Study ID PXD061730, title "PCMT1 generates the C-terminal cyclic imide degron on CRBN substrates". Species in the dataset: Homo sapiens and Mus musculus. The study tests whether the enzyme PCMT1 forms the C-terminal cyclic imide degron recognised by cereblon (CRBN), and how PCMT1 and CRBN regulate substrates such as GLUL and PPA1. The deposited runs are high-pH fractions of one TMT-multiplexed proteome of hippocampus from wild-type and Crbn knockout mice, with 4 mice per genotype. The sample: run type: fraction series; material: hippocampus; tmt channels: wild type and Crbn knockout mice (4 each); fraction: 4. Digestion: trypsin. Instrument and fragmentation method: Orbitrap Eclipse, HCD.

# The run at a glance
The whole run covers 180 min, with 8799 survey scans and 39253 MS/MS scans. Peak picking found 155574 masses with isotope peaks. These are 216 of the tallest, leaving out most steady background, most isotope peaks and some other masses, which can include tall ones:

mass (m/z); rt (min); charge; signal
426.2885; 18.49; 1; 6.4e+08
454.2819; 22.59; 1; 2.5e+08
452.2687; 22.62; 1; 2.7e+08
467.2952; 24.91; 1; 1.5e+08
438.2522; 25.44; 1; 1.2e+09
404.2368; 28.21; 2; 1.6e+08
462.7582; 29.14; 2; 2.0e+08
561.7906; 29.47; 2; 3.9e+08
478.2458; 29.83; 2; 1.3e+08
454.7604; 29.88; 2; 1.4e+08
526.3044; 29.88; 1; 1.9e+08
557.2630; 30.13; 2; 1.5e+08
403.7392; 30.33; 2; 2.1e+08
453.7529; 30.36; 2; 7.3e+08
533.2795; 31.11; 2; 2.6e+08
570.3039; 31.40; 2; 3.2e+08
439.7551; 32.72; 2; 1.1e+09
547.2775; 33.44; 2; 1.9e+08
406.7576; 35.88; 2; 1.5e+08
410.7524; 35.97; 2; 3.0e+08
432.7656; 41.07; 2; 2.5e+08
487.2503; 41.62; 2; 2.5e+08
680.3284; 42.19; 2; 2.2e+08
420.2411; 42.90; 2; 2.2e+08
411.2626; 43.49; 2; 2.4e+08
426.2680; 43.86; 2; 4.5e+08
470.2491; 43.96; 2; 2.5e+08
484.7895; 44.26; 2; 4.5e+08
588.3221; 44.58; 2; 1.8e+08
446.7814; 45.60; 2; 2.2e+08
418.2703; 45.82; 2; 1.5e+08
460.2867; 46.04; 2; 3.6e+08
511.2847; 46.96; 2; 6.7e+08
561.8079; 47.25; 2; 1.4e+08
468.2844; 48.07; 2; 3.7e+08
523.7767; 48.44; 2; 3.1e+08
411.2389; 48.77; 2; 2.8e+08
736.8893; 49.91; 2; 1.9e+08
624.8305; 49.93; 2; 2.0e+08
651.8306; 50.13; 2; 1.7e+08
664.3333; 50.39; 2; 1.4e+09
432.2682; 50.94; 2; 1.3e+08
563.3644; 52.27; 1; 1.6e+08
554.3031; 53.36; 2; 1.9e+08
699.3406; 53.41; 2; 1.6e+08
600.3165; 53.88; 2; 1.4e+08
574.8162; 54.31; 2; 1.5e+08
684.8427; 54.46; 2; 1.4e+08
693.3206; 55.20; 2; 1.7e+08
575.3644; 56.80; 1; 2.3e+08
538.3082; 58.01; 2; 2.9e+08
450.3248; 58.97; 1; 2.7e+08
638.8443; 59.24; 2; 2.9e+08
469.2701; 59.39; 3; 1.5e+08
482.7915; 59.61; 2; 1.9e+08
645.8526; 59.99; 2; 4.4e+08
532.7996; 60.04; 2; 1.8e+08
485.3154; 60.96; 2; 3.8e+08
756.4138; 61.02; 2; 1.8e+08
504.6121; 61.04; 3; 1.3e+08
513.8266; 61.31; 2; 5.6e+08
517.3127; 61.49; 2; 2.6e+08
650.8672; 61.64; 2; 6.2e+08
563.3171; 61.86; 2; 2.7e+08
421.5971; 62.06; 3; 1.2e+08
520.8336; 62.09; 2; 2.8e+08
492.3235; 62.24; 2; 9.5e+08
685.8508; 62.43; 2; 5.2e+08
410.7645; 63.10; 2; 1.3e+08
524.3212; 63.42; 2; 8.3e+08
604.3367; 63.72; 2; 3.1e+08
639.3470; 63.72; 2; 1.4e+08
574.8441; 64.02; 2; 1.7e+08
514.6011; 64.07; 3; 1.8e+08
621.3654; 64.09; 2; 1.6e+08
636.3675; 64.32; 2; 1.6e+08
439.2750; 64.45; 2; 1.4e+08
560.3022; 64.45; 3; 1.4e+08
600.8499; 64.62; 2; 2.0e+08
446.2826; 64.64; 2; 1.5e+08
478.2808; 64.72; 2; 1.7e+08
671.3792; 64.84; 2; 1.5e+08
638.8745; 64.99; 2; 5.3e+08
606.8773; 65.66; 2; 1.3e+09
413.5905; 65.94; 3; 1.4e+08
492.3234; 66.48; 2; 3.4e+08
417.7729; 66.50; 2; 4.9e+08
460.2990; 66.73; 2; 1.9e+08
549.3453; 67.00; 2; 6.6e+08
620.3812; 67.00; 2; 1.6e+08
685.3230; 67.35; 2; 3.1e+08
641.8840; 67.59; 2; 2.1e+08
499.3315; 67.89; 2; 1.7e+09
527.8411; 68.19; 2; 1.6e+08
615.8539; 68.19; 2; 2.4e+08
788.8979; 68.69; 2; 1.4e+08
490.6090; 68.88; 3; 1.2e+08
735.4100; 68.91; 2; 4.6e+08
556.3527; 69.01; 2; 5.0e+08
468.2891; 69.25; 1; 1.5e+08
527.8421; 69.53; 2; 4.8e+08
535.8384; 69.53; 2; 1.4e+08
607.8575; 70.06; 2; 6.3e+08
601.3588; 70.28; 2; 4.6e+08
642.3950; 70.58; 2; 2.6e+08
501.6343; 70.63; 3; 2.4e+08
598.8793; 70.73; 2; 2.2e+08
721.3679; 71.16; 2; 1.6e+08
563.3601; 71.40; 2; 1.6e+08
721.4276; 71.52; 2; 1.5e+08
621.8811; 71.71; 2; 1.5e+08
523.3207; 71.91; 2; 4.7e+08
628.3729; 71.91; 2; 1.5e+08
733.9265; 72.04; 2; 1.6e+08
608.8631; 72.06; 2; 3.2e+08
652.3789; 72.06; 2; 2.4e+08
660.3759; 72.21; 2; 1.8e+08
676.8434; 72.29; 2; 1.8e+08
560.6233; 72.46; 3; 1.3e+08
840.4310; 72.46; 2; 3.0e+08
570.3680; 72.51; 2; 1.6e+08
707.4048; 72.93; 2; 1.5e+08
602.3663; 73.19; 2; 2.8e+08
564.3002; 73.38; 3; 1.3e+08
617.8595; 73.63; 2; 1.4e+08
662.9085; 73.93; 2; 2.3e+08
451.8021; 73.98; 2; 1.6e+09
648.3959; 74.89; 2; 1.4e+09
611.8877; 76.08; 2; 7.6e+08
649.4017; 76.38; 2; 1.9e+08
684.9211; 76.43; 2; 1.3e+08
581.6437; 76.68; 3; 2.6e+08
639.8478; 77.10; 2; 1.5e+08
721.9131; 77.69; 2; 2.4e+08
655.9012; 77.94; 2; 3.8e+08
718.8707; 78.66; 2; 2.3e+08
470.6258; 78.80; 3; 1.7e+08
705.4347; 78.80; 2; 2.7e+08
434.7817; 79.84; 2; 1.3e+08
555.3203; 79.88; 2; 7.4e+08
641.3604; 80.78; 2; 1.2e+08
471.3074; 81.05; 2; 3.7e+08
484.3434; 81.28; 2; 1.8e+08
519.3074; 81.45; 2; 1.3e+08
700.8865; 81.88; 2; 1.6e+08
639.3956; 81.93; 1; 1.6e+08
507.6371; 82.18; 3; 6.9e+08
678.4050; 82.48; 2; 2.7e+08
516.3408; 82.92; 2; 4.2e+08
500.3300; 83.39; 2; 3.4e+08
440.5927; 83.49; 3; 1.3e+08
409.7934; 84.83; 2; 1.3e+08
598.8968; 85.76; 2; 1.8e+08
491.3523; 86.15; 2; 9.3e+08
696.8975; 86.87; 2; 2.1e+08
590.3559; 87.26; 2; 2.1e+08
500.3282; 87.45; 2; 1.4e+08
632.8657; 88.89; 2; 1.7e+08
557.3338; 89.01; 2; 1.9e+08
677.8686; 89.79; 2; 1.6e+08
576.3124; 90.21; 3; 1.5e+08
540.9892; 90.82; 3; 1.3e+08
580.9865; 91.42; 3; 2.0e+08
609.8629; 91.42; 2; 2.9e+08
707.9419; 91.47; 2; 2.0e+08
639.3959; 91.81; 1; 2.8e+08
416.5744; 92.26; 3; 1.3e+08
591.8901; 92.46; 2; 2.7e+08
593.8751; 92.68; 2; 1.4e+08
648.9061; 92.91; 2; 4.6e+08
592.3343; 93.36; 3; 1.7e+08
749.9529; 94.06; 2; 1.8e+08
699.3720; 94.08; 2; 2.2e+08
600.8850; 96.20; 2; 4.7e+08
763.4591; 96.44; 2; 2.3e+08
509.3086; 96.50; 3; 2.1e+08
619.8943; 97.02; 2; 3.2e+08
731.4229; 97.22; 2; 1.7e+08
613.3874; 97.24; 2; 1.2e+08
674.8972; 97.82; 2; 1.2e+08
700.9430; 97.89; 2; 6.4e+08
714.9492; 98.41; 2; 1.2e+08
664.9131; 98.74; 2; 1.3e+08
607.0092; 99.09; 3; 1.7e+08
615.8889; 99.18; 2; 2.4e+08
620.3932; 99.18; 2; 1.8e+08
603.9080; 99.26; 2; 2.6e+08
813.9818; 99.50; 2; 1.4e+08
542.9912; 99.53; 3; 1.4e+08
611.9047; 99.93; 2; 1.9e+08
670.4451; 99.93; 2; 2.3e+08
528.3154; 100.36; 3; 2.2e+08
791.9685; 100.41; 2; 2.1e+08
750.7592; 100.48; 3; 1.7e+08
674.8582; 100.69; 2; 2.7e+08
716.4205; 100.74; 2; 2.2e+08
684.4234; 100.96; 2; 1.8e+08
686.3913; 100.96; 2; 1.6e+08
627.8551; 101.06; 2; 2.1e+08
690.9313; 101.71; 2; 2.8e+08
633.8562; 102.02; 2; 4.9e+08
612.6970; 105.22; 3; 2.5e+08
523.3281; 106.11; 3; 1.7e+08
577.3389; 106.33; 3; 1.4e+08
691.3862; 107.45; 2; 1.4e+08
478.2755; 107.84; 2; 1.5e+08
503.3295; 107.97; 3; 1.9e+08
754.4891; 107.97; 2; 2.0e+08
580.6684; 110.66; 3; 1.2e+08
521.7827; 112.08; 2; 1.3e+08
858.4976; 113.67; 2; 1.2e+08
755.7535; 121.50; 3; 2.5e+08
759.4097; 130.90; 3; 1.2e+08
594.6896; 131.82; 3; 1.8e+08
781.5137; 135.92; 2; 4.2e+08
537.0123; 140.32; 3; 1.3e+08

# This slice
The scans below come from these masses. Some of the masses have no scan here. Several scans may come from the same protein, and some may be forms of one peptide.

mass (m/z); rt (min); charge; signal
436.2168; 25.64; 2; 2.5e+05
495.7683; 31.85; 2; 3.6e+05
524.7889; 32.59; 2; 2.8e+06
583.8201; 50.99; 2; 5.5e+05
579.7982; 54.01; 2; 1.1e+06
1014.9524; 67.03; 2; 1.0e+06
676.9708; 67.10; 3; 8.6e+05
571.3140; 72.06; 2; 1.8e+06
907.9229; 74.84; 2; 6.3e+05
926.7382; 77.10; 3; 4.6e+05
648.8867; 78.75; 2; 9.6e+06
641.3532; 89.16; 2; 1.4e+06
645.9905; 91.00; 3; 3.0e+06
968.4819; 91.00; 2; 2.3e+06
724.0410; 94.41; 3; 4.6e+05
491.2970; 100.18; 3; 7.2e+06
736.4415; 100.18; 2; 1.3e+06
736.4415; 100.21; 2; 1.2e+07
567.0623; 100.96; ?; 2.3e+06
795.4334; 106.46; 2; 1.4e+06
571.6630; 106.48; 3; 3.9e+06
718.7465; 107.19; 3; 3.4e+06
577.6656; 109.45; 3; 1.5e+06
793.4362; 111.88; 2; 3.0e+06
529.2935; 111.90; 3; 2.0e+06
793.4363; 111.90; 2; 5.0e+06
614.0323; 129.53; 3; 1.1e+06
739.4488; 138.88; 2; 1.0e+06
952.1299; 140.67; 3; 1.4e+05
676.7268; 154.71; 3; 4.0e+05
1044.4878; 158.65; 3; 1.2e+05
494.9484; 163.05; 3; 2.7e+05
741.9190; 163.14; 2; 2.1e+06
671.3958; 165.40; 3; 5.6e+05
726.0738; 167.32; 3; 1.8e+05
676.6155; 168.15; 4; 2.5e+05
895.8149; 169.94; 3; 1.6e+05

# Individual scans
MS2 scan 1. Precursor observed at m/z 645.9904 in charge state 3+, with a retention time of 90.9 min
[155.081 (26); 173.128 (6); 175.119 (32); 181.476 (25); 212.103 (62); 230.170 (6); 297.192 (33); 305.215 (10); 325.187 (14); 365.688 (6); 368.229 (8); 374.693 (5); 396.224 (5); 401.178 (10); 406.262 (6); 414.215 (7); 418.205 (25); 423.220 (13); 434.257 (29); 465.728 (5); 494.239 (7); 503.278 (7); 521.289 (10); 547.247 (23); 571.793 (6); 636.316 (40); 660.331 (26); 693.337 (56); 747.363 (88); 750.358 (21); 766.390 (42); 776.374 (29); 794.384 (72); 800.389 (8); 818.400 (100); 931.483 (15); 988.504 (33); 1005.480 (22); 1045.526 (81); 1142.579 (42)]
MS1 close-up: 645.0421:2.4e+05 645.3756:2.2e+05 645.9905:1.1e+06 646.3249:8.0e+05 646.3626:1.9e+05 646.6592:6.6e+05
Peak identities: y(1) +R 175.119; y(3) +NE 418.205; y(4) +E 547.247; y(5) +L 660.331; y(6) +S 747.363; y(7) +A 818.400; y(8) +L 931.483; y(9) +G 988.504; y(10) +G 1045.526; y(11) +P 1142.579; y(11) 2+ 571.793; b(1) +[+304.2071]-E 434.257; b(2) +S 521.289; b(3) +D 636.316; b(4) +G 693.337; b(5) +T 794.384; b(8) +PGG 1005.480; y(3)-NH3 401.178; y(7)-H2O 800.389; b(2)-H2O 503.278; b(5)-H2O 776.374; a(1) 406.262; a(5) 766.390; int(PG) 155.081; int(PGG) 212.103; int(PGGL) 325.187; int(PGGLA) 396.224; tag ion 305.215
Candidate peptides:
- [+304.2071]-ESDGTPGGLASLENER | 99%
From: Sorbin and SH3 domain-containing protein 1 (Sorbs1, Q62417)

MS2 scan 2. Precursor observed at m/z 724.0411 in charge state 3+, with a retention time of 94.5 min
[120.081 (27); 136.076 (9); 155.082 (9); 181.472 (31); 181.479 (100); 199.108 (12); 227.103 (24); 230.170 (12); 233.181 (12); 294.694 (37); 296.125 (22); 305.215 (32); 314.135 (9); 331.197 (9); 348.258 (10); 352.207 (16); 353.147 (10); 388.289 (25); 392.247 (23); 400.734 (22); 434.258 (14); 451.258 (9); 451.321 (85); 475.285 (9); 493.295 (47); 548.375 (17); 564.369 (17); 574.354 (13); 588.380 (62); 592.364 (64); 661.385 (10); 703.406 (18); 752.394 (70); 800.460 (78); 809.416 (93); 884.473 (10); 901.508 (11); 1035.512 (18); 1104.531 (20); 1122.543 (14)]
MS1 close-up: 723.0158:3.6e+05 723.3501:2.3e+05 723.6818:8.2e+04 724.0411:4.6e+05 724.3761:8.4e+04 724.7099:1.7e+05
Peak identities: y(1) +K[+304.2071] 451.321; y(2) +H 588.380; y(2) 2+ 294.694; y(3) +D 703.406; y(3) 2+ 352.207; y(4) +P 800.460; y(4) 2+ 400.734; y(5) +T 901.508; y(5) 2+ 451.258; b(1) +[+304.2071]-S 392.247; b(2) +T 493.295; b(3) +V 592.364; b(4) +C[+57.0215] 752.394; b(5) +G 809.416; b(7) +PE 1035.512; b(8) +S 1122.543; y(5)-NH3 884.473; b(2)-H2O 475.285; b(3)-H2O 574.354; b(8)-H2O 1104.531; a(3) 564.369; int(GP) 155.082; int(TP) 199.108; int(PE) 227.103; int(PES-H2O) 296.125; int(PES) 314.135; imm F 120.081; tag ion 305.215
Candidate peptides:
- [+304.2071]-STVC[+57.0215]GPESFTPDHK[+304.2071] | 99%
From: Sarcosine dehydrogenase, mitochondrial (Sardh, Q99LB7)

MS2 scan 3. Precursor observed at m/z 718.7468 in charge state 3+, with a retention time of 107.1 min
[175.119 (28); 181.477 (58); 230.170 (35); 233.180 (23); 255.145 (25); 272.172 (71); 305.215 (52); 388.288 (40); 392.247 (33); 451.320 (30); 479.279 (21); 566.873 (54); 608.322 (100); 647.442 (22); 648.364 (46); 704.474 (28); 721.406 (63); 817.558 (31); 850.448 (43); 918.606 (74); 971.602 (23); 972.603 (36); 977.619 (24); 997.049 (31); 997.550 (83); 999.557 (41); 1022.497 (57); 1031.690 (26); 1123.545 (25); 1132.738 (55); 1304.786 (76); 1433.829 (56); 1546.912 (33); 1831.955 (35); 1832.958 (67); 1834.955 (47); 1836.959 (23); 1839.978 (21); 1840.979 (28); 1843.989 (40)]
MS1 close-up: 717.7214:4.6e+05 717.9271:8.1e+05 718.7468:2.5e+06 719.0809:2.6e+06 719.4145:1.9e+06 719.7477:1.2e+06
Peak identities: y(1) +R 175.119; y(2) +P 272.172; y(3) +K[+304.2071] 704.474; y(4) +L 817.558; y(5) +T 918.606; y(6) +I 1031.690; y(7) +T 1132.738; y(7) 2+ 566.873; y(9) +GD 1304.786; y(10) +E 1433.829; y(11) +L 1546.912; b(1) +[+304.2071]-S 392.247; b(2) +S 479.279; b(3) +E 608.322; b(4) +L 721.406; b(5) +E 850.448; b(7) +GD 1022.497; b(8) +T 1123.545; y(2)-NH3 255.145; int(TLK[+304.2071]) 647.442; tag ion 305.215
Candidate peptides:
- [+304.2071]-SSELEGDTITLK[+304.2071]PR | 99%
From: Serine/threonine-protein kinase MARK2 (Mark2, Q05512)

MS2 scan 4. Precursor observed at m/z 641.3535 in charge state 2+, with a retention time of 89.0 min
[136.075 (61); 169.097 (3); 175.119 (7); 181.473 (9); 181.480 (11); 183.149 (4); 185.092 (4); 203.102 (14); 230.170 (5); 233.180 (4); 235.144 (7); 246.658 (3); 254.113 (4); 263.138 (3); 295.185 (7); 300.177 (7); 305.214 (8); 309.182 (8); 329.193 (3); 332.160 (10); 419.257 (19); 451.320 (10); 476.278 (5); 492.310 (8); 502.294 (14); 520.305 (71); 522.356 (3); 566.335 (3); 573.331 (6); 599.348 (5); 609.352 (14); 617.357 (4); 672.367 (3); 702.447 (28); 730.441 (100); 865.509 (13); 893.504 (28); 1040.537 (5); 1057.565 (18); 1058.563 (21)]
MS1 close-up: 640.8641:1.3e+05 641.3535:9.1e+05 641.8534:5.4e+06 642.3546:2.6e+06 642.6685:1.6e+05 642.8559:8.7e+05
Peak identities: y(2) +SP 203.102; b(1) +[+304.2071]-N 419.257; b(2) +T 520.305; b(3) +P 617.357; b(4) +I 730.441; b(5) +Y 893.504; y(2)-H2O 185.092; b(2)-H2O 502.294; b(3)-H2O 599.348; a(2) 492.310; a(4) 702.447; a(5) 865.509; int(YV-CO) 235.144; int(YV) 263.138; imm Y 136.075; tag ion 305.214
Candidate peptides:
- [+304.2071]-NTPIYVSSP | 99%
From: Aspartate aminotransferase, cytoplasmic (Got1, P05201)

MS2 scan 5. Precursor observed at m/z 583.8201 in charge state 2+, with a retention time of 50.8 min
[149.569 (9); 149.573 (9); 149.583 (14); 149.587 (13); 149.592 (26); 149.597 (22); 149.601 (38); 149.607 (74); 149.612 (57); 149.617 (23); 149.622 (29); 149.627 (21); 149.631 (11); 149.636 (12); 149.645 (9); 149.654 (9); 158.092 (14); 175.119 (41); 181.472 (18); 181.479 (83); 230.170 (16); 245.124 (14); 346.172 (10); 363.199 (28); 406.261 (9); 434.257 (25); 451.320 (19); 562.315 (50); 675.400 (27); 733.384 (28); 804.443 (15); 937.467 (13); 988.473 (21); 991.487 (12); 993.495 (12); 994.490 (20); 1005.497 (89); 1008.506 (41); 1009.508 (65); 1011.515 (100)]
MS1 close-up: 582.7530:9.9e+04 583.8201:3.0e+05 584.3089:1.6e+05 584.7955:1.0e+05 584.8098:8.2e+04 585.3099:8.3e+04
Peak identities: y(1) +R 175.119; y(3) +TS 363.199; y(6) +QLE 733.384; b(1) +[+304.2071]-E 434.257; b(2) +Q 562.315; b(3) +L 675.400; b(4) +E 804.443; y(1)-NH3 158.092; y(2)-NH3 245.124; y(3)-NH3 346.172; a(1) 406.261
Candidate peptides:
- [+304.2071]-EQLETSR | 98%
From: Afadin- and alpha-actinin-binding protein (Ssx2ip, Q8VC66)

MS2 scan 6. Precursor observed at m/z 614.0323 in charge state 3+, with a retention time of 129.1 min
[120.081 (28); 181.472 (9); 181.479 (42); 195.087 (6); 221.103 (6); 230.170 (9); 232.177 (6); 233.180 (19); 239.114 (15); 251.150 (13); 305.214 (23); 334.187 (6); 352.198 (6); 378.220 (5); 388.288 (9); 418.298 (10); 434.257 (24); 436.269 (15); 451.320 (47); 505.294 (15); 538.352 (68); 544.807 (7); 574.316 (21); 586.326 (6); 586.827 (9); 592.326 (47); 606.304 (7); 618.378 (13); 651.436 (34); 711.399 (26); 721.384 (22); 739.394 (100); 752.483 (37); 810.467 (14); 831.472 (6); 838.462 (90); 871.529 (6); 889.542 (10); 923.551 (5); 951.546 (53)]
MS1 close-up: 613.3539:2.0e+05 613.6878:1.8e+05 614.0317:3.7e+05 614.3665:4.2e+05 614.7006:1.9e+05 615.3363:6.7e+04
Peak identities: y(1) +K[+304.2071] 451.320; y(2) +S 538.352; y(3) +I 651.436; y(4) +T 752.483; y(5) +H 889.542; b(1) +[+304.2071]-E 434.257; b(2) +A 505.294; b(3) +S 592.326; b(4) +F 739.394; b(5) +V 838.462; b(6) +L 951.546; b(7) 2+ +H 544.807; y(5)-H2O 871.529; y(5)-H2O 2+ 436.269; b(3)-H2O 574.316; b(4)-H2O 721.384; b(8)-H2O 2+ 586.326; a(4) 711.399; a(5) 810.467; a(6) 923.551; int(HT-H2O) 221.103; int(HT) 239.114; int(LH) 251.150; int(LHT-H2O) 334.187; int(LHT) 352.198; imm F 120.081; tag ion 305.214
Candidate peptides:
- [+304.2071]-EASFVLHTISK[+304.2071] | 99%
From: Ribosomal protein S6 kinase alpha-1 (Rps6ka1, P18653)

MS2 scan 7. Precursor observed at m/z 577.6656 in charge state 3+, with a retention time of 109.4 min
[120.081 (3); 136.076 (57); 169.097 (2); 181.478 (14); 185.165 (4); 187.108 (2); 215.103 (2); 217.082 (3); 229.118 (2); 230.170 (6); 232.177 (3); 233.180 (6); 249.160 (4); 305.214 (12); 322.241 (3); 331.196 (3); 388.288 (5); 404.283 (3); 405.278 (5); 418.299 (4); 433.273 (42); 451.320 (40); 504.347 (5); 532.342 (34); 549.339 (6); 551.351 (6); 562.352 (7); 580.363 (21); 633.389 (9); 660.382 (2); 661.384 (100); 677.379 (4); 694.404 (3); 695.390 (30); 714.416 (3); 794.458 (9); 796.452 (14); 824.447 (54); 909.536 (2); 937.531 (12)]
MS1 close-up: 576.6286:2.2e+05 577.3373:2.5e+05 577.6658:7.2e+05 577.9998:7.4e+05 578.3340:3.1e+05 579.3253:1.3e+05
Peak identities: y(1) +K[+304.2071] 451.320; y(2) +E 580.363; y(3) +N[+0.9840] 695.390; y(4) +V 794.458; b(1) +[+304.2071]-Q 433.273; b(2) +V 532.342; b(3) +E 661.384; b(4) +Y 824.447; b(5) +L 937.531; y(2)-H2O 562.352; y(3)-H2O 677.379; a(1) 405.278; a(2) 504.347; a(3) 633.389; a(4) 796.452; a(5) 909.536; int(VN[+0.9840]-CO) 187.108; int(VN[+0.9840]) 215.103; int(VE) 229.118; imm Y 136.076; tag ion 305.214
Candidate peptides:
- [+304.2071]-QVEYLVN[+0.9840]EK[+304.2071] | 99%
From: Aspartate aminotransferase, cytoplasmic (Got1, P05201)

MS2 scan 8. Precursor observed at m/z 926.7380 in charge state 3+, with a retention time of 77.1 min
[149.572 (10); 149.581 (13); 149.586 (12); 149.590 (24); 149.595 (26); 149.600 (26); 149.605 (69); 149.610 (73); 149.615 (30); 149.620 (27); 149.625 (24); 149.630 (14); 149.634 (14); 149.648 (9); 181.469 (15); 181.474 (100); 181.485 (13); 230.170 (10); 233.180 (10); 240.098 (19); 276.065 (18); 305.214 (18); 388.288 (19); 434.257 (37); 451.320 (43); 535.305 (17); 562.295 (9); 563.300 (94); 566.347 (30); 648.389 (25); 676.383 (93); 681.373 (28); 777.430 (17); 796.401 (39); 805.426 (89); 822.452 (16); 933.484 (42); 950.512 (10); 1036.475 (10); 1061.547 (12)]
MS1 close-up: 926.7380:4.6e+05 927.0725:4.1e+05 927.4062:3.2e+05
Peak identities: y(1) +K[+304.2071] 451.320; y(2) +D 566.347; y(3) +D 681.373; y(4) +D 796.401; b(1) +[+304.2071]-E 434.257; b(2) +E 563.300; b(3) +L 676.383; b(4) +E 805.426; b(5) +Q 933.484; b(6) +Q 1061.547; y(6)-H2O 1036.475; a(2) 535.305; a(3) 648.389; a(4) 777.430; int(DC[+57.0215]) 276.065; tag ion 305.214
Candidate peptides:
- [+304.2071]-EELEQQTDGDC[+57.0215]DEEDDDK[+304.2071] | 99%
From: Translocation protein SEC62 (Sec62, Q8BU14)

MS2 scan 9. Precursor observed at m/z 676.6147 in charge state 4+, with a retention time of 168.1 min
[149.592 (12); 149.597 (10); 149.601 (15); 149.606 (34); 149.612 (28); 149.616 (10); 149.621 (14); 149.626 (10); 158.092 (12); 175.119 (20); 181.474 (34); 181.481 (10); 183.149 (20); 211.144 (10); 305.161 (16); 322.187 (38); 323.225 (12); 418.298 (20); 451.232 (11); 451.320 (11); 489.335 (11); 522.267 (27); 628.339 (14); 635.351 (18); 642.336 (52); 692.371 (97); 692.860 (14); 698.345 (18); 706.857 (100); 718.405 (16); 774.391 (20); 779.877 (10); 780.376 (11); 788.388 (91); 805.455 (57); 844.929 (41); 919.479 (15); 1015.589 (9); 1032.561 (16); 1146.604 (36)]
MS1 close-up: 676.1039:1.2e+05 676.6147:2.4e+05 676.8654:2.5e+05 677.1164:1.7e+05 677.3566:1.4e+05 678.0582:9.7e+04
Peak identities: y(1) +R 175.119; y(2) +F 322.187; y(3) +E 451.232; y(4) +A 522.267; y(5) +L 635.351; y(6) +G 692.371; y(7) +L 805.455; y(9) +PI 1015.589; b(1) +[+304.2071]-I 418.298; b(2) +A 489.335; b(4) +ND 718.405; b(6) +NS 919.479; b(7) +L 1032.561; b(8) +N 1146.604; b(9) 2+ +H 642.336; b(10) 2+ +E 706.857; b(11) 2+ +Y 788.388; b(12) 2+ +L 844.929; y(1)-NH3 158.092; y(2)-NH3 305.161; b(10)-NH3 2+ 698.345; b(11)-NH3 2+ 779.877; int(LP-CO) 183.149; int(LP) 211.144; b(11)-NH3 2+ 13C 780.376
Candidate peptides:
- [+304.2071]-IANDNSLNHEYLPILGLAEFR | 99%
From: Aspartate aminotransferase, cytoplasmic (Got1, P05201)

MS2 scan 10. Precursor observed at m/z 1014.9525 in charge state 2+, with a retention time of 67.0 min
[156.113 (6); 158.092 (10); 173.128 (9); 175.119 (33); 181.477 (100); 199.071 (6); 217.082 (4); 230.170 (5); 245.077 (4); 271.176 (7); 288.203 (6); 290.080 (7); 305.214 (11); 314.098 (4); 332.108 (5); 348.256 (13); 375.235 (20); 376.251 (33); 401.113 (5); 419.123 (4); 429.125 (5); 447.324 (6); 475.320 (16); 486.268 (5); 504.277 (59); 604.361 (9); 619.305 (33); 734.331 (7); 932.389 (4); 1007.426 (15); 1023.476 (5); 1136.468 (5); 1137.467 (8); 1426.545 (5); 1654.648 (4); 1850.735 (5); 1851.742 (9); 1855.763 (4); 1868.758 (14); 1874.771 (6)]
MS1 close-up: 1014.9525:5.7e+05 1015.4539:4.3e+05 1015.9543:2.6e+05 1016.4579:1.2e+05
Peak identities: y(1) +R 175.119; y(2) +L 288.203; y(3) +S 375.235; y(4) +E 504.277; y(5) +D 619.305; y(6) +D 734.331; y(9) +GSE 1007.426; y(10) +E 1136.468; b(1) +[+304.2071]-A 376.251; b(2) +V 475.320; b(3) +E 604.361; y(1)-NH3 158.092; y(2)-NH3 271.176; y(4)-H2O 486.268; y(8)-H2O 932.389; a(1) 348.256; a(2) 447.324; int(SE-H2O) 199.071; int(SE) 217.082; int(ED) 245.077; int(EC[+57.0215]) 290.080; int(SED-H2O) 314.098; int(SED) 332.108; int(EC[+57.0215]E-H2O) 401.113; int(EC[+57.0215]E) 419.123; tag ion 305.214
Candidate peptides:
- [+304.2071]-AVEC[+57.0215]EEGSEDDESLR | 99%
From: Cleavage and polyadenylation specificity factor subunit 3 (Cpsf3, Q9QXK7)

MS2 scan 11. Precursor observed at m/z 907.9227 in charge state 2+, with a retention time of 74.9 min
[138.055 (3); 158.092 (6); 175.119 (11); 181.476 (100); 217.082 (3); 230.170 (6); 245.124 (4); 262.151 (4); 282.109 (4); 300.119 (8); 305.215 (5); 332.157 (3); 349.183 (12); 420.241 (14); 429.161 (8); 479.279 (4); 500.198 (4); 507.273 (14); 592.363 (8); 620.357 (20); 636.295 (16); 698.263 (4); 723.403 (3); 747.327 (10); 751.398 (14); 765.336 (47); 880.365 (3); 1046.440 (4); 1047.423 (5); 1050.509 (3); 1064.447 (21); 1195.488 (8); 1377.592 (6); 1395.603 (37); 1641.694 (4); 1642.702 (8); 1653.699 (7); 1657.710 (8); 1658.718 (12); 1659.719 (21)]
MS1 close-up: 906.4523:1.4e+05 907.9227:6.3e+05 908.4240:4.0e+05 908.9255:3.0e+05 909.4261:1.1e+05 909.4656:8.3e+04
Peak identities: y(1) +R 175.119; y(2) +S 262.151; y(3) +S 349.183; y(6) +ASE 636.295; y(7) +E 765.336; y(8) +D 880.365; y(10) +PS 1064.447; y(11) +M 1195.488; y(13) +SL 1395.603; b(1) +[+304.2071]-D 420.241; b(2) +S 507.273; b(3) +L 620.357; b(4) +M 751.398; b(7) +PSD 1050.509; y(1)-NH3 158.092; y(2)-NH3 245.124; y(3)-NH3 332.157; y(7)-H2O 747.327; y(10)-H2O 1046.440; y(10)-NH3 1047.423; y(13)-H2O 1377.592; a(2) 479.279; a(3) 592.363; a(4) 723.403; int(SE) 217.082; int(PSD-H2O) 282.109; int(PSD) 300.119; int(PSDE) 429.161; int(PSDEA) 500.198; tag ion 305.215
Candidate peptides:
- [+304.2071]-DSLMPSDEASESSR | 99%
From: Voltage-dependent L-type calcium channel subunit beta-3 (Cacnb3, P54285)

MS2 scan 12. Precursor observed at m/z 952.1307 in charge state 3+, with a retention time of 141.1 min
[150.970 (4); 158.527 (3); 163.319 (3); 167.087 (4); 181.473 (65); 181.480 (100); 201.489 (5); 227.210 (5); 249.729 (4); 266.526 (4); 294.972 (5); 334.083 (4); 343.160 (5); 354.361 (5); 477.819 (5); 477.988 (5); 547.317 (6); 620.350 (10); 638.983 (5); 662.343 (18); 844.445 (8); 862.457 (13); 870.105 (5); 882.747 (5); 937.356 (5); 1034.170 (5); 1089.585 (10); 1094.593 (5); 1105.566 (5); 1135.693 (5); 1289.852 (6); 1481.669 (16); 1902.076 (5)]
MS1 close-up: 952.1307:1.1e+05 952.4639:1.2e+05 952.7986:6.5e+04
Peak identities: y(6) 620.350; y(10) 1105.566; y(13) +TC[+57.0215]D 1481.669; b(2) +[+304.2071]-QN 547.317; b(3) +D 662.343; b(5) +IS 862.457; b(7) +IN 1089.585; b(5)-H2O 844.445; int(NDI) 343.160
Candidate peptides:
- [+304.2071]-QNDISINHFTC[+57.0215]DEENIFAAVGR | 90%
From: WD repeat-containing protein 41 (Wdr41, Q3UDP0)

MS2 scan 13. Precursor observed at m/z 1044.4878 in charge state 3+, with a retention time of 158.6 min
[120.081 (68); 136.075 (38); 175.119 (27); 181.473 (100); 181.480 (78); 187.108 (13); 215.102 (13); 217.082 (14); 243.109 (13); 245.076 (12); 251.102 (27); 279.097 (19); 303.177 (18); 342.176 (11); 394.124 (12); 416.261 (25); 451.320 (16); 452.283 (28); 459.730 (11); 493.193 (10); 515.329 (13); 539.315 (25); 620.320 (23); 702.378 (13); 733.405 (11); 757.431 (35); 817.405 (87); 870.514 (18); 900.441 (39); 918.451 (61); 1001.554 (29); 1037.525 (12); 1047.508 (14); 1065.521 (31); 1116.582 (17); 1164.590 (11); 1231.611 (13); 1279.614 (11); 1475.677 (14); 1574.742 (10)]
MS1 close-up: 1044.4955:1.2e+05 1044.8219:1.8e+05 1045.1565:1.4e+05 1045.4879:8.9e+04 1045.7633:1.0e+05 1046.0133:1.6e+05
Peak identities: y(1) +R 175.119; y(2) +Q 303.177; y(3) +L 416.261; y(4) +V 515.329; y(6) +NQ 757.431; y(7) +I 870.514; y(8) +M 1001.554; y(9) +D 1116.582; y(10) +D 1231.611; y(12) +DE 1475.677; y(13) +V 1574.742; b(1) +[+304.2071]-F 452.283; b(2) +S 539.315; b(3) +Y 702.378; b(4) +D 817.405; b(5) +T 918.451; b(6) +F 1065.521; b(7) +V 1164.590; b(8) +D 1279.614; b(5)-H2O 900.441; b(6)-H2O 1047.508; a(6) 1037.525; int(VD-CO) 187.108; int(VD) 215.102; int(DT) 217.082; int(NQ) 243.109; int(DE) 245.076; int(SY) 251.102; int(YD) 279.097; int(NQV) 342.176; int(DYD) 394.124; int(VDYD) 493.193; imm F 120.081; imm Y 136.075
Candidate peptides:
- [+304.2071]-FSYDTFVDYDVDEDDMINQVLQR | 99%
From: E3 ubiquitin-protein ligase RNF114 (Rnf114, Q9ET26)

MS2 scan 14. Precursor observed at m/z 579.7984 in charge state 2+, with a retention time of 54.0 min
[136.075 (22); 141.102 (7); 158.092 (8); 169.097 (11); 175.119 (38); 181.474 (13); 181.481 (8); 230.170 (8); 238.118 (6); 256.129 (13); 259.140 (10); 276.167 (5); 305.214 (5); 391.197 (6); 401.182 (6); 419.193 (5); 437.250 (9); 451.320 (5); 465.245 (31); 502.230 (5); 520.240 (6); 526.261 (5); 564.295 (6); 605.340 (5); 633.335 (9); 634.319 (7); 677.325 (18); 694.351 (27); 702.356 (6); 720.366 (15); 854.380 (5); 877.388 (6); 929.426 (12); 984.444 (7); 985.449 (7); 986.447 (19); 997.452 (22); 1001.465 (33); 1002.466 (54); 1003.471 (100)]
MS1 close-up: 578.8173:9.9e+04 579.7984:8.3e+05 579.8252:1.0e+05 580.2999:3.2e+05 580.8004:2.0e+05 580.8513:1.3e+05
Peak identities: y(1) +R 175.119; y(2) +T 276.167; y(4) +SY 526.261; y(6) +PA 694.351; b(1) +[+304.2071]-C[+57.0215] 465.245; b(3) +PA 633.335; b(4) +S 720.366; y(1)-NH3 158.092; y(2)-NH3 259.140; y(6)-NH3 677.325; b(4)-H2O 702.356; a(1) 437.250; a(3) 605.340; int(PAS-H2O) 238.118; int(PAS) 256.129; int(PASY) 419.193; int(PASYT) 520.240; imm Y 136.075; tag ion 305.214
Candidate peptides:
- [+304.2071]-C[+57.0215]PASYTR | 99%
From: Sorbin and SH3 domain-containing protein 1 (Sorbs1, Q62417) (or a close relative)

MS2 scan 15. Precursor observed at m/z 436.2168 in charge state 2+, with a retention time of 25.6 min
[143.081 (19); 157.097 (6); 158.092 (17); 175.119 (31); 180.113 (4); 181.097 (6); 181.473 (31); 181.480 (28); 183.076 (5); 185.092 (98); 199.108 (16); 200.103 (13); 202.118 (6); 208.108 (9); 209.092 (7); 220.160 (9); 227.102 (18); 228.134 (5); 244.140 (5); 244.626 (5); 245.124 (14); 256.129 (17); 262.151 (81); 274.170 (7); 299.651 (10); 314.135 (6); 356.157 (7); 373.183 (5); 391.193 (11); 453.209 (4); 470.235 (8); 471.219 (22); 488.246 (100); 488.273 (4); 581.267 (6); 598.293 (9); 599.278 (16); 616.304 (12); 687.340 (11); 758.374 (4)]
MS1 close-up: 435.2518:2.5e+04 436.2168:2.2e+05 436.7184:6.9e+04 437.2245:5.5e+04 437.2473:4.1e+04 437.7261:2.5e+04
Peak identities: y(1) +R 175.119; y(2) +S 262.151; y(3) +E 391.193; y(4) +P 488.246; y(4) 2+ 244.626; y(5) +Q 616.304; y(6) +A 687.340; y(7) +A 758.374; b(2) +[+42.0106]-AA 185.092; b(3) +A 256.129; y(1)-NH3 158.092; y(2)-H2O 244.140; y(2)-NH3 245.124; y(3)-H2O 373.183; y(4)-H2O 470.235; y(4)-NH3 471.219; y(5)-H2O 598.293; y(5)-NH3 599.278; y(5)-H2O 2+ 299.651; a(2) 157.097; a(3) 228.134; int(AA) 143.081; int(PE-CO) 199.108; int(AQ) 200.103; int(PE-H2O) 209.092; int(PE) 227.102; int(PES) 314.135
Candidate peptides:
- [+42.0106]-AAAQPESR | 99%
From: E3 ubiquitin-protein ligase RNF114 (Rnf114, Q9ET26)

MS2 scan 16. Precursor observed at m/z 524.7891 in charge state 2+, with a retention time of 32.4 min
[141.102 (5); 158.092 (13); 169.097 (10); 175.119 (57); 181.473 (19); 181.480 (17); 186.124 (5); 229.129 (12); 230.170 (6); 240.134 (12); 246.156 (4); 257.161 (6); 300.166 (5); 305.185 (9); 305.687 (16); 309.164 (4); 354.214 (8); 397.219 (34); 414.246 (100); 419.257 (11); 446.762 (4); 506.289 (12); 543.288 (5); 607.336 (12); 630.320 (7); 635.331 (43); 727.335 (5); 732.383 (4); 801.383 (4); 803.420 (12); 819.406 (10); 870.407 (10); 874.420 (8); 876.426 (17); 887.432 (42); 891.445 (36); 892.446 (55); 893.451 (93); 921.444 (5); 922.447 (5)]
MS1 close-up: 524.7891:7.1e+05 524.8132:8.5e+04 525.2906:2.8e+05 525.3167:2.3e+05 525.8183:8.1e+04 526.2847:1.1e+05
Peak identities: y(1) +R 175.119; y(2) +A 246.156; y(4) +PA 414.246; y(5) +E 543.288; y(6) +S 630.320; b(1) +[+304.2071]-N 419.257; b(2) +S 506.289; b(3) +E 635.331; b(4) +P 732.383; b(5) +A 803.420; y(1)-NH3 158.092; y(2)-NH3 229.129; y(3)-NH3 300.166; y(4)-NH3 397.219; a(3) 607.336; int(PA-CO) 141.102; int(PA) 169.097; int(PAA) 240.134
Candidate peptides:
- [+304.2071]-NSEPAAR | 99%
From: Septin-9 (Septin9, Q80UG5)

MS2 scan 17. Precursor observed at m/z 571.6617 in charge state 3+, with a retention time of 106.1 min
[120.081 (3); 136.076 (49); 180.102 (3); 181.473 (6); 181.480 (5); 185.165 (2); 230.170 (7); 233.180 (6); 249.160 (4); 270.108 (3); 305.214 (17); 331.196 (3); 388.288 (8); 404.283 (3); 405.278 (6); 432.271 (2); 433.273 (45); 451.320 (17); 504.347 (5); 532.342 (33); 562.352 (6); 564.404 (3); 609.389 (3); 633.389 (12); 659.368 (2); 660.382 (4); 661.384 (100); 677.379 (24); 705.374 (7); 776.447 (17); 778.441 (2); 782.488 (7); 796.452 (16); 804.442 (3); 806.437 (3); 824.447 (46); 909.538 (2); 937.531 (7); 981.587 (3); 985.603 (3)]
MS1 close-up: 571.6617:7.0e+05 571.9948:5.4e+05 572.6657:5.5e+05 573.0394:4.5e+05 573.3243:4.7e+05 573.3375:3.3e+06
Relative to scan 7, this peptide measures about 18.01 Da lighter. The peaks in common include that scan's b(1), b(2), b(3), b(4), b(5) and y(1). Shifted by that mass: scan 7's y(3) to 677.379, y(4) to 776.447.
Peak identities: y(1) +K[+304.2071] 451.320; y(3) +N[-17.0265]E 677.379; y(4) +V 776.447; b(1) +[+304.2071]-Q 433.273; b(2) +V 532.342; b(3) +E 661.384; b(4) +Y 824.447; b(5) +L 937.531; y(2)-H2O 562.352; y(3)-H2O 659.368; b(4)-H2O 806.437; a(1) 405.278; a(2) 504.347; a(3) 633.389; a(4) 796.452; a(5) 909.538; imm Y 136.076; tag ion 305.214
Candidate peptides:
- [+304.2071]-QVEYLVN[-17.0265]EK[+304.2071] | 75%
- other | 25%
From: Aspartate aminotransferase, cytoplasmic (Got1, P05201), if the peptide is right

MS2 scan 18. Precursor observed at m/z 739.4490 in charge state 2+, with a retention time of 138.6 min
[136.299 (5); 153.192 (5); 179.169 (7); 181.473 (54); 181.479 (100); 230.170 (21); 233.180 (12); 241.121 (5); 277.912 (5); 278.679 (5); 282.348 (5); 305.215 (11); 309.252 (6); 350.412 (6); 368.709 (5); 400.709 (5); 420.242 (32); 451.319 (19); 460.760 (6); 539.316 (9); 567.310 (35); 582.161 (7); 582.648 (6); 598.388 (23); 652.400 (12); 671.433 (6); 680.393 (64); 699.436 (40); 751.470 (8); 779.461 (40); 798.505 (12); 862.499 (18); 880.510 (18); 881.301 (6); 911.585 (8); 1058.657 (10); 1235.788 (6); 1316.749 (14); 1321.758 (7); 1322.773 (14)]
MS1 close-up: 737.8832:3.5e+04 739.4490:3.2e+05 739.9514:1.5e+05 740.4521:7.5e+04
Peak identities: y(1) +K[+304.2071] 451.319; y(2) +F 598.388; y(3) +T 699.436; y(4) +V 798.505; y(5) +L 911.585; y(6) +F 1058.657; b(1) +[+304.2071]-D 420.242; b(2) +F 567.310; b(3) +L 680.393; b(4) +V 779.461; b(5) +T 880.510; b(5)-H2O 862.499; a(2) 539.316; a(3) 652.400; a(4) 751.470; tag ion 305.215
Candidate peptides:
- [+304.2071]-DFLVTFK[+304.2071] | 99%
From: Receptor-type tyrosine-protein phosphatase epsilon (Ptpre, P49446)

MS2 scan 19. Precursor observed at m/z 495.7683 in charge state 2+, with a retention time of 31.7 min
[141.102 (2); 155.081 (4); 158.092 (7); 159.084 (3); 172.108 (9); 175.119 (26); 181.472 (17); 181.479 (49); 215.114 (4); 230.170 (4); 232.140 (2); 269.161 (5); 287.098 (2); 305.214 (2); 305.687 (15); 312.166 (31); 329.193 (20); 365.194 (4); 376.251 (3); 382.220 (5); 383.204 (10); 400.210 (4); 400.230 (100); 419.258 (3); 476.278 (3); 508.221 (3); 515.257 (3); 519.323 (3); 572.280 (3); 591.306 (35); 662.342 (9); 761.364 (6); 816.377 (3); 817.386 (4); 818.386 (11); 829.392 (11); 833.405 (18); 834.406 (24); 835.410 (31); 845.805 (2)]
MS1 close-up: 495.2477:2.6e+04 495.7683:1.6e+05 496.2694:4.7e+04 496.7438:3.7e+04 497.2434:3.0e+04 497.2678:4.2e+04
Peak identities: y(1) +R 175.119; y(2) +G 232.140; y(3) +P 329.193; y(4) +A 400.230; y(5) +D 515.257; y(6) +G 572.280; b(1) +[+304.2071]-N 419.258; b(2) +G 476.278; b(3) +D 591.306; b(4) +A 662.342; y(1)-NH3 158.092; y(2)-NH3 215.114; y(3)-NH3 312.166; y(4)-H2O 382.220; y(4)-NH3 383.204; int(PG) 155.081; tag ion 305.214
Candidate peptides:
- [+304.2071]-NGDAPGR | 99%
From: Metabotropic glutamate receptor 4 (Grm4, Q68EF4) (or a close relative)

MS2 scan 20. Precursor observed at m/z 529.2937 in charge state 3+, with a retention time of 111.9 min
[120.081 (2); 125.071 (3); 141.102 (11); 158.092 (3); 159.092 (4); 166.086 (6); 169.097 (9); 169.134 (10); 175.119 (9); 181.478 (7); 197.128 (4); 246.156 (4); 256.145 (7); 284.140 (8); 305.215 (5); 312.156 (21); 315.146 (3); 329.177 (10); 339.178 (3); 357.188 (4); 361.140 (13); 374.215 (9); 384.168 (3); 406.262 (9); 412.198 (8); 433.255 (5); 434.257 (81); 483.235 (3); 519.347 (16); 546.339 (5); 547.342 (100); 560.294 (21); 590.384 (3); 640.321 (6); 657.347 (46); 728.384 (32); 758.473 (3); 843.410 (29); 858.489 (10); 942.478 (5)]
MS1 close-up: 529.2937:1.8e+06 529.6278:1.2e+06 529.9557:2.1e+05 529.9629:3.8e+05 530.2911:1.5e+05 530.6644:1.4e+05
Peak identities: y(1) +R 175.119; y(2) +A 246.156; y(3) +Q 374.215; y(4) +W 560.294; y(5) +P 657.347; y(5) 2+ 329.177; y(6) +A 728.384; y(7) +D 843.410; y(8) +V 942.478; b(1) +[+304.2071]-E 434.257; b(2) +I 547.342; b(5) +PVD 858.489; y(1)-NH3 158.092; y(3)-NH3 357.188; y(5)-NH3 640.321; a(1) 406.262; a(2) 519.347; int(AP-CO) 141.102; int(AP) 169.097; int(PV-CO) 169.134; int(PV) 197.128; int(PW-CO) 256.145; int(PW) 284.140; int(PVD) 312.156; int(WQ) 315.146; int(PWQ) 412.198; int(APWQ) 483.235; imm W 159.092; tag ion 305.215
Candidate peptides:
- [+304.2071]-EIPVDAPWQAR | 99%
From: Amine oxidase [flavin-containing] A (Maoa, Q64133)

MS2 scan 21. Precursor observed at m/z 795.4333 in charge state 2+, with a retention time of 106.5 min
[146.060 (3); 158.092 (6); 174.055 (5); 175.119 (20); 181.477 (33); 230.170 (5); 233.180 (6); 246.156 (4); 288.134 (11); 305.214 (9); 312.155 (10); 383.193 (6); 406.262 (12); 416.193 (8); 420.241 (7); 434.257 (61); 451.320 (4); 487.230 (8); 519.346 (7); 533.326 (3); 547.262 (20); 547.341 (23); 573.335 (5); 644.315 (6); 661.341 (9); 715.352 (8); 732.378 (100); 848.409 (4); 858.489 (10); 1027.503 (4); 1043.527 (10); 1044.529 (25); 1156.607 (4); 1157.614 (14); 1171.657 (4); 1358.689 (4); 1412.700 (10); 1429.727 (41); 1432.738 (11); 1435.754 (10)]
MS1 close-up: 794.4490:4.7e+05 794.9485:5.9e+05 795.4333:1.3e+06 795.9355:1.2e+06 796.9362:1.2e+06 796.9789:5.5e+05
Against scan 20, the neutral mass is about 3.99 Da heavier. Recurring here: scan 20's b(1), b(2), b(5), y(1) and y(2). Moved by the same mass: scan 20's y(5) to 661.341, y(6) to 732.378.
Peak identities: y(1) +R 175.119; y(2) +A 246.156; y(5) +PW[+3.9949]Q 661.341; y(6) +A 732.378; y(9) +PVD 1043.527; y(10) +I 1156.607; b(1) +[+304.2071]-E 434.257; b(2) +I 547.341; b(5) +PVD 858.489; y(1)-NH3 158.092; y(4)-NH3 547.262; y(5)-NH3 644.315; y(6)-NH3 715.352; a(1) 406.262; a(2) 519.346; int(PW[+3.9949]) 288.134; int(PVD) 312.155; int(PVDA) 383.193; int(PW[+3.9949]Q) 416.193; int(APW[+3.9949]Q) 487.230; tag ion 305.214
Candidate peptides:
- [+304.2071]-EIPVDAPW[+3.9949]QAR | 85%
- other | 15%
From: Amine oxidase [flavin-containing] A (Maoa, Q64133)

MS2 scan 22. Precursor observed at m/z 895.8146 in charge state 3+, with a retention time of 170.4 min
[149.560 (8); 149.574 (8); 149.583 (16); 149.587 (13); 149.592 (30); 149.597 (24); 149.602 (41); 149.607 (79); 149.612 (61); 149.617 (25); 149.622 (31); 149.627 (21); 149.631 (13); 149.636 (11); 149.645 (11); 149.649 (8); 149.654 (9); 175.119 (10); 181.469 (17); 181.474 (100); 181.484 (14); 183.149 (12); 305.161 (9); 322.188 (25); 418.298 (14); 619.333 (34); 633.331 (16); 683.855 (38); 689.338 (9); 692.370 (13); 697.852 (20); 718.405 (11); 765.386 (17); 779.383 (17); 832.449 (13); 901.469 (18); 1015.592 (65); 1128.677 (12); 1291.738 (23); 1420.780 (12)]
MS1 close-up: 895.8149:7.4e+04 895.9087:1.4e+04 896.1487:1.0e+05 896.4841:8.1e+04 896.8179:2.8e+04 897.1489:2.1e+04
Compared with scan 9, the neutral mass is about 18.01 Da lighter. The peaks in common include that scan's b(1), b(4), y(1), y(2), y(6) and y(9). Moved by the same mass, divided by the ion's charge: scan 9's b(6) to 901.469, b(9) 2+ to 633.331, b(10) 2+ to 697.852, b(11) 2+ to 779.383.
Peak identities: y(1) +R 175.119; y(2) +F 322.188; y(6) 692.370; y(9) +PIL 1015.592; y(10) +L 1128.677; y(11) +Y 1291.738; y(12) +E 1420.780; b(1) +[+304.2071]-I 418.298; b(4) +AND 718.405; b(5) +N 832.449; b(6) +S[-18.0106] 901.469; b(9) 2+ +LNH 633.331; b(10) 2+ +E 697.852; b(11) 2+ +Y 779.383; y(2)-NH3 305.161; b(10)-NH3 2+ 689.338
Candidate peptides:
- [+304.2071]-IANDNS[-18.0106]LNHEYLPILGLAEFR | 85%
- other | 15%
From: Aspartate aminotransferase, cytoplasmic (Got1, P05201)

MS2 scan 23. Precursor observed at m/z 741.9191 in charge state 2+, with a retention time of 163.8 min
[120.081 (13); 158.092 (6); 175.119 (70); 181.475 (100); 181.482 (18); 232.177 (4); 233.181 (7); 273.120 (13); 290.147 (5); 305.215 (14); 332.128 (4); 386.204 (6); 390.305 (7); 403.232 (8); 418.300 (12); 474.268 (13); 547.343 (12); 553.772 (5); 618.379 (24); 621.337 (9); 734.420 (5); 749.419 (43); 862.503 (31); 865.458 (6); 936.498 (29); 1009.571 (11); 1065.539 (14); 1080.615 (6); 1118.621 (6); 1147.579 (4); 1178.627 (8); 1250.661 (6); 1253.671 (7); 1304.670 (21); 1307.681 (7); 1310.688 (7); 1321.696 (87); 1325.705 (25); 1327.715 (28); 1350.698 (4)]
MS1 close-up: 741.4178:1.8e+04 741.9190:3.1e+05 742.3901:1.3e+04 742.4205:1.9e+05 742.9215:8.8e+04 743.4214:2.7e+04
Peak identities: y(1) +R 175.119; y(2) +D 290.147; y(3) +L 403.232; y(4) +A 474.268; y(5) +F 621.337; y(6) +L 734.420; y(7) +M 865.458; y(8) +A 936.498; y(9) +E 1065.539; b(1) +[+304.2071]-L 418.300; b(2) +E 547.343; b(3) +A 618.379; b(4) +M 749.419; b(5) +L 862.503; b(6) +F 1009.571; b(7) +A 1080.615; y(1)-NH3 158.092; y(2)-NH3 273.120; y(3)-NH3 386.204; a(1) 390.305; int(EAM) 332.128; imm F 120.081; tag ion 305.215
Candidate peptides:
- [+304.2071]-LEAMLFALDR | 99%
From: Metabotropic glutamate receptor 4 (Grm4, Q68EF4) (or a close relative)

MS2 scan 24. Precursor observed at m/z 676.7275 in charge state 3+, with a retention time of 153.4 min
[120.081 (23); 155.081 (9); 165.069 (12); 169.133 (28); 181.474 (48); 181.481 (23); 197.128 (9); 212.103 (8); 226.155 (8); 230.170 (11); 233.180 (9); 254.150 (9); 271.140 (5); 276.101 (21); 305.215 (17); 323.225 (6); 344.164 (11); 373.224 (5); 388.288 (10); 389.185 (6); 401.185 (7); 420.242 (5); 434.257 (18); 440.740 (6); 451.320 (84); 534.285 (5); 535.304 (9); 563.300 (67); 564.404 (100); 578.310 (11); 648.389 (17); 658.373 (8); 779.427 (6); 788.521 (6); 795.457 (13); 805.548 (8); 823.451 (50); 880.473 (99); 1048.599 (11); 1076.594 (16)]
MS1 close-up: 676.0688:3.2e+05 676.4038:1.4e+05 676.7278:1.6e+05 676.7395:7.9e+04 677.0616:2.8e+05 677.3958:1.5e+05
Peak identities: y(1) +K[+304.2071] 451.320; y(2) +L 564.404; y(4) +QI 805.548; b(1) +[+304.2071]-E 434.257; b(2) +E 563.300; b(4) +IF 823.451; b(5) +G 880.473; b(7) +PV 1076.594; y(4)-NH3 788.521; b(3)-H2O 658.373; a(2) 535.304; a(3) 648.389; a(4) 795.457; a(7) 1048.599; int(GP) 155.081; int(PV-CO) 169.133; int(PV) 197.128; int(GPV) 254.150; int(M[+15.9949]Q) 276.101; int(PVM[+15.9949]) 344.164; int(M[+15.9949]QI) 389.185; int(GPVM[+15.9949]) 401.185; imm F 120.081; tag ion 305.215
Candidate peptides:
- [+304.2071]-EEIFGPVM[+15.9949]QILK[+304.2071] | 99%
From: Aldehyde dehydrogenase, mitochondrial (Aldh2, P47738)

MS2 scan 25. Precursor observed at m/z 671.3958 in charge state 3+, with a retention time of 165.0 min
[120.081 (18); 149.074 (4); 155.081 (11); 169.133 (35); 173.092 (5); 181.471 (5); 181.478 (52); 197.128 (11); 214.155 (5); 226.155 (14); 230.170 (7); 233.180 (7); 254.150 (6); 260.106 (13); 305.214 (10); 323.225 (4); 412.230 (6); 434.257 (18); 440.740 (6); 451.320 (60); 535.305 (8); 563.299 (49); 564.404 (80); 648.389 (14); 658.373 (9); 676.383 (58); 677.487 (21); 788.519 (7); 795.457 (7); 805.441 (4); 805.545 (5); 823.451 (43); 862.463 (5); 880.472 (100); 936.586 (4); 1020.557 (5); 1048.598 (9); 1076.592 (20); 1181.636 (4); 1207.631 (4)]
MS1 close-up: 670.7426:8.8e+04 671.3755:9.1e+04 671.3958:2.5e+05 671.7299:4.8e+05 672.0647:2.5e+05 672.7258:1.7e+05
Against scan 24, this peptide measures about 16.00 Da lighter. Recurring here: that scan's b(1), b(2), b(4), b(5), b(7), y(1), y(2) and y(4).
Peak identities: y(1) +K[+304.2071] 451.320; y(2) +L 564.404; y(3) +I 677.487; y(4) +Q 805.545; y(5) +M 936.586; b(1) +[+304.2071]-E 434.257; b(2) +E 563.299; b(3) +I 676.383; b(4) +F 823.451; b(5) +G 880.472; b(7) +PV 1076.592; b(8) +M 1207.631; y(4)-NH3 788.519; b(3)-H2O 658.373; b(4)-H2O 805.441; b(5)-H2O 862.463; a(2) 535.305; a(3) 648.389; a(4) 795.457; a(7) 1048.598; int(GP) 155.081; int(PV-CO) 169.133; int(PV) 197.128; int(GPV) 254.150; int(MQ) 260.106; imm F 120.081; tag ion 305.214
Candidate peptides:
- [+304.2071]-EEIFGPVMQILK[+304.2071] | 99%
From: Aldehyde dehydrogenase, mitochondrial (Aldh2, P47738)

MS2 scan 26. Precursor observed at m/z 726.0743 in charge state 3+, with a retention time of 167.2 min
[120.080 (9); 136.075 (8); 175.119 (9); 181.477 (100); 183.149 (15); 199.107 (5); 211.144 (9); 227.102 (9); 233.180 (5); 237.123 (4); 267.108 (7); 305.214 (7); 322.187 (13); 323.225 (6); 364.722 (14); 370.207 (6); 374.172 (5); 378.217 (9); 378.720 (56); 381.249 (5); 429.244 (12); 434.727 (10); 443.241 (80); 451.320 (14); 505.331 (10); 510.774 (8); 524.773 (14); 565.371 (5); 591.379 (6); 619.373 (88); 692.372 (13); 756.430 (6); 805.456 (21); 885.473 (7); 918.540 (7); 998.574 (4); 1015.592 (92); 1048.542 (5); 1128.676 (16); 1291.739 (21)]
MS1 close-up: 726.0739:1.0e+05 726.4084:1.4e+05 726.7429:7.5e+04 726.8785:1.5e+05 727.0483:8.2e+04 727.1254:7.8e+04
Relative to scan 9, this peptide measures about 527.23 Da lighter. Shared peaks include that scan's y(1), y(2), y(6), y(7) and y(9). Moved by the same mass, divided by the ion's charge: scan 9's b(7) to 505.331 (b(2) here), b(8) to 619.373 (b(3) here), b(9) 2+ to 378.720 (b(4) 2+ here), b(10) 2+ to 443.241 (b(5) 2+ here), b(11) 2+ to 524.773 (b(6) 2+ here).
Peak identities: y(1) +R 175.119; y(2) +F 322.187; y(6) 692.372; y(7) +L 805.456; y(8) +I 918.540; y(9) +P 1015.592; y(10) +L 1128.676; y(11) +Y 1291.739; b(2) +[+304.2071]-SL 505.331; b(3) +N 619.373; b(4) +H 756.430; b(4) 2+ 378.720; b(5) +E 885.473; b(5) 2+ 443.241; b(6) +Y 1048.542; b(6) 2+ 524.773; y(9)-NH3 998.574; b(4)-NH3 2+ 370.207; b(5)-NH3 2+ 434.727; a(3) 591.379; int(LP-CO) 183.149; int(LP) 211.144; int(HE) 267.108; int(PILG) 381.249; int(PILGLA) 565.371; imm F 120.080; imm Y 136.075; tag ion 305.214
Candidate peptides:
- [+304.2071]-SLNHEYLPILGLAEFR | 99%
From: Aspartate aminotransferase, cytoplasmic (Got1, P05201)

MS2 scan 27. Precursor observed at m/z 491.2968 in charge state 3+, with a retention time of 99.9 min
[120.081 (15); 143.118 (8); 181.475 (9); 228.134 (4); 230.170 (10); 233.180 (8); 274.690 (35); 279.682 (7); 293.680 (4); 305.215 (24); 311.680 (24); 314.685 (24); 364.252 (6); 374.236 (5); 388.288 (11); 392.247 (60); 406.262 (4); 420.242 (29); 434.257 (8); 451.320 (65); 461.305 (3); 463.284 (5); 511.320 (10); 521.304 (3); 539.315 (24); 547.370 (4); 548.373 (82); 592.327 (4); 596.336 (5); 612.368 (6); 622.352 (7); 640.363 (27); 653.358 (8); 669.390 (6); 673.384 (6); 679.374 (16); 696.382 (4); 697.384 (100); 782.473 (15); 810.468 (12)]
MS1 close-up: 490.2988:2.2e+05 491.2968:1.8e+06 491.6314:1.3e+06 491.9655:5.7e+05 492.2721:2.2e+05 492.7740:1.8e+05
Peak identities: y(1) +K[+304.2071] 451.320; y(2) +P 548.373; y(2) 2+ 274.690; b(1) +[+304.2071]-S 392.247; b(2) +F 539.315; b(3) +T 640.363; b(4) +G 697.384; b(5) +L 810.468; b(2)-H2O 521.304; b(3)-H2O 622.352; b(4)-H2O 679.374; a(1) 364.252; a(2) 511.320; a(3) 612.368; a(4) 669.390; a(5) 782.473; int(LN) 228.134; imm F 120.081; tag ion 305.215
Candidate peptides:
- [+304.2071]-SFTGLNPK[+304.2071] | 99%
From: Aspartate aminotransferase, cytoplasmic (Got1, P05201)

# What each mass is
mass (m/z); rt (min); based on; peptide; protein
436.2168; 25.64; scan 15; [+42.0106]-AAAQPESR; Rnf114
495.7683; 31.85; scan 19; [+304.2071]-NGDAPGR; Grm4 (or a close relative)
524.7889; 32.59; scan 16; [+304.2071]-NSEPAAR; Septin9
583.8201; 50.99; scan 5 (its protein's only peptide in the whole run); [+304.2071]-EQLETSR; Ssx2ip (rests on one peptide)
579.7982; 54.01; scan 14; [+304.2071]-C[+57.0215]PASYTR; Sorbs1 (or a close relative)
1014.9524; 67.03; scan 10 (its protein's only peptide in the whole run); [+304.2071]-AVEC[+57.0215]EEGSEDDESLR; Cpsf3 (rests on one peptide)
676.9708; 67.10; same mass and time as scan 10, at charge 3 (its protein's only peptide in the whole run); [+304.2071]-AVEC[+57.0215]EEGSEDDESLR; Cpsf3 (rests on one peptide)
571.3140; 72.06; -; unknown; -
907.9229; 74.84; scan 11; [+304.2071]-DSLMPSDEASESSR; Cacnb3
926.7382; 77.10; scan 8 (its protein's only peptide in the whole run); [+304.2071]-EELEQQTDGDC[+57.0215]DEEDDDK[+304.2071]; Sec62 (rests on one peptide)
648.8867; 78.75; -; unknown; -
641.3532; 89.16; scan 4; [+304.2071]-NTPIYVSSP; Got1
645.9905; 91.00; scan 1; [+304.2071]-ESDGTPGGLASLENER; Sorbs1
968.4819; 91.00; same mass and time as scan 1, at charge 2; [+304.2071]-ESDGTPGGLASLENER; Sorbs1
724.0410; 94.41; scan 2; [+304.2071]-STVC[+57.0215]GPESFTPDHK[+304.2071]; Sardh
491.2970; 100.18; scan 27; [+304.2071]-SFTGLNPK[+304.2071]; Got1
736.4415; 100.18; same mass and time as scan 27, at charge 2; [+304.2071]-SFTGLNPK[+304.2071]; Got1
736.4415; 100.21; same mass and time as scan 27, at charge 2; [+304.2071]-SFTGLNPK[+304.2071]; Got1
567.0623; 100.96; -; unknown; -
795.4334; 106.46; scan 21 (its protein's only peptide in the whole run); [+304.2071]-EIPVDAPW[+3.9949]QAR; Maoa (rests on one peptide)
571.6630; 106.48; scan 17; [+304.2071]-QVEYLVN[-17.0265]EK[+304.2071] (uncertain); Got1, if the peptide is right
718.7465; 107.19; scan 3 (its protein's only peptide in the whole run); [+304.2071]-SSELEGDTITLK[+304.2071]PR; Mark2 (rests on one peptide)
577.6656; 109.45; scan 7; [+304.2071]-QVEYLVN[+0.9840]EK[+304.2071]; Got1
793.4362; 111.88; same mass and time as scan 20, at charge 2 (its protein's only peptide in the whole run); [+304.2071]-EIPVDAPWQAR; Maoa (rests on one peptide)
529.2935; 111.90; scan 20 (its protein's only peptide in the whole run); [+304.2071]-EIPVDAPWQAR; Maoa (rests on one peptide)
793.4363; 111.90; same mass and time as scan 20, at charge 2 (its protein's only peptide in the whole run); [+304.2071]-EIPVDAPWQAR; Maoa (rests on one peptide)
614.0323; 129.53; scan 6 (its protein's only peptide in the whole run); [+304.2071]-EASFVLHTISK[+304.2071]; Rps6ka1 (rests on one peptide)
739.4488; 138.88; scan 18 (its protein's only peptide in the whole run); [+304.2071]-DFLVTFK[+304.2071]; Ptpre (rests on one peptide)
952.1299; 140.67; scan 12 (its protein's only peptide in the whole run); [+304.2071]-QNDISINHFTC[+57.0215]DEENIFAAVGR; Wdr41 (rests on one peptide)
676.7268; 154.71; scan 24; [+304.2071]-EEIFGPVM[+15.9949]QILK[+304.2071]; Aldh2
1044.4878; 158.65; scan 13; [+304.2071]-FSYDTFVDYDVDEDDMINQVLQR; Rnf114
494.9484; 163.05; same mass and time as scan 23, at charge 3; [+304.2071]-LEAMLFALDR; Grm4 (or a close relative)
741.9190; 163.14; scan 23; [+304.2071]-LEAMLFALDR; Grm4 (or a close relative)
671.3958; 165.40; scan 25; [+304.2071]-EEIFGPVMQILK[+304.2071]; Aldh2
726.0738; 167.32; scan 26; [+304.2071]-SLNHEYLPILGLAEFR; Got1
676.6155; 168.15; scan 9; [+304.2071]-IANDNSLNHEYLPILGLAEFR; Got1
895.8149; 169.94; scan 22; [+304.2071]-IANDNS[-18.0106]LNHEYLPILGLAEFR; Got1

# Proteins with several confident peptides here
- Scans 1 and 14: 2 peptides of Sorbin and SH3 domain-containing protein 1 (Sorbs1, Q62417). These scans cover residues 431-446 and 811-817 of its 1290 residues. 1 of the peptides could also come from a close relative.
- Scans 4, 7, 9, 22, 26 and 27: 5 peptides of Aspartate aminotransferase, cytoplasmic (Got1, P05201). These scans cover residues 61-81, 131-139 and 362-378 of its 413 residues. Scan 17 may belong here too.
- Scans 13 and 15: 2 peptides of E3 ubiquitin-protein ligase RNF114 (Rnf114, Q9ET26). These scans cover residues 2-9 and 202-224 of its 229 residues.
- Scans 19 and 23: 2 peptides of Metabotropic glutamate receptor 4 (Grm4, Q68EF4). These scans cover residues 79-88 and 468-474 of its 912 residues. Each could also come from a close relative.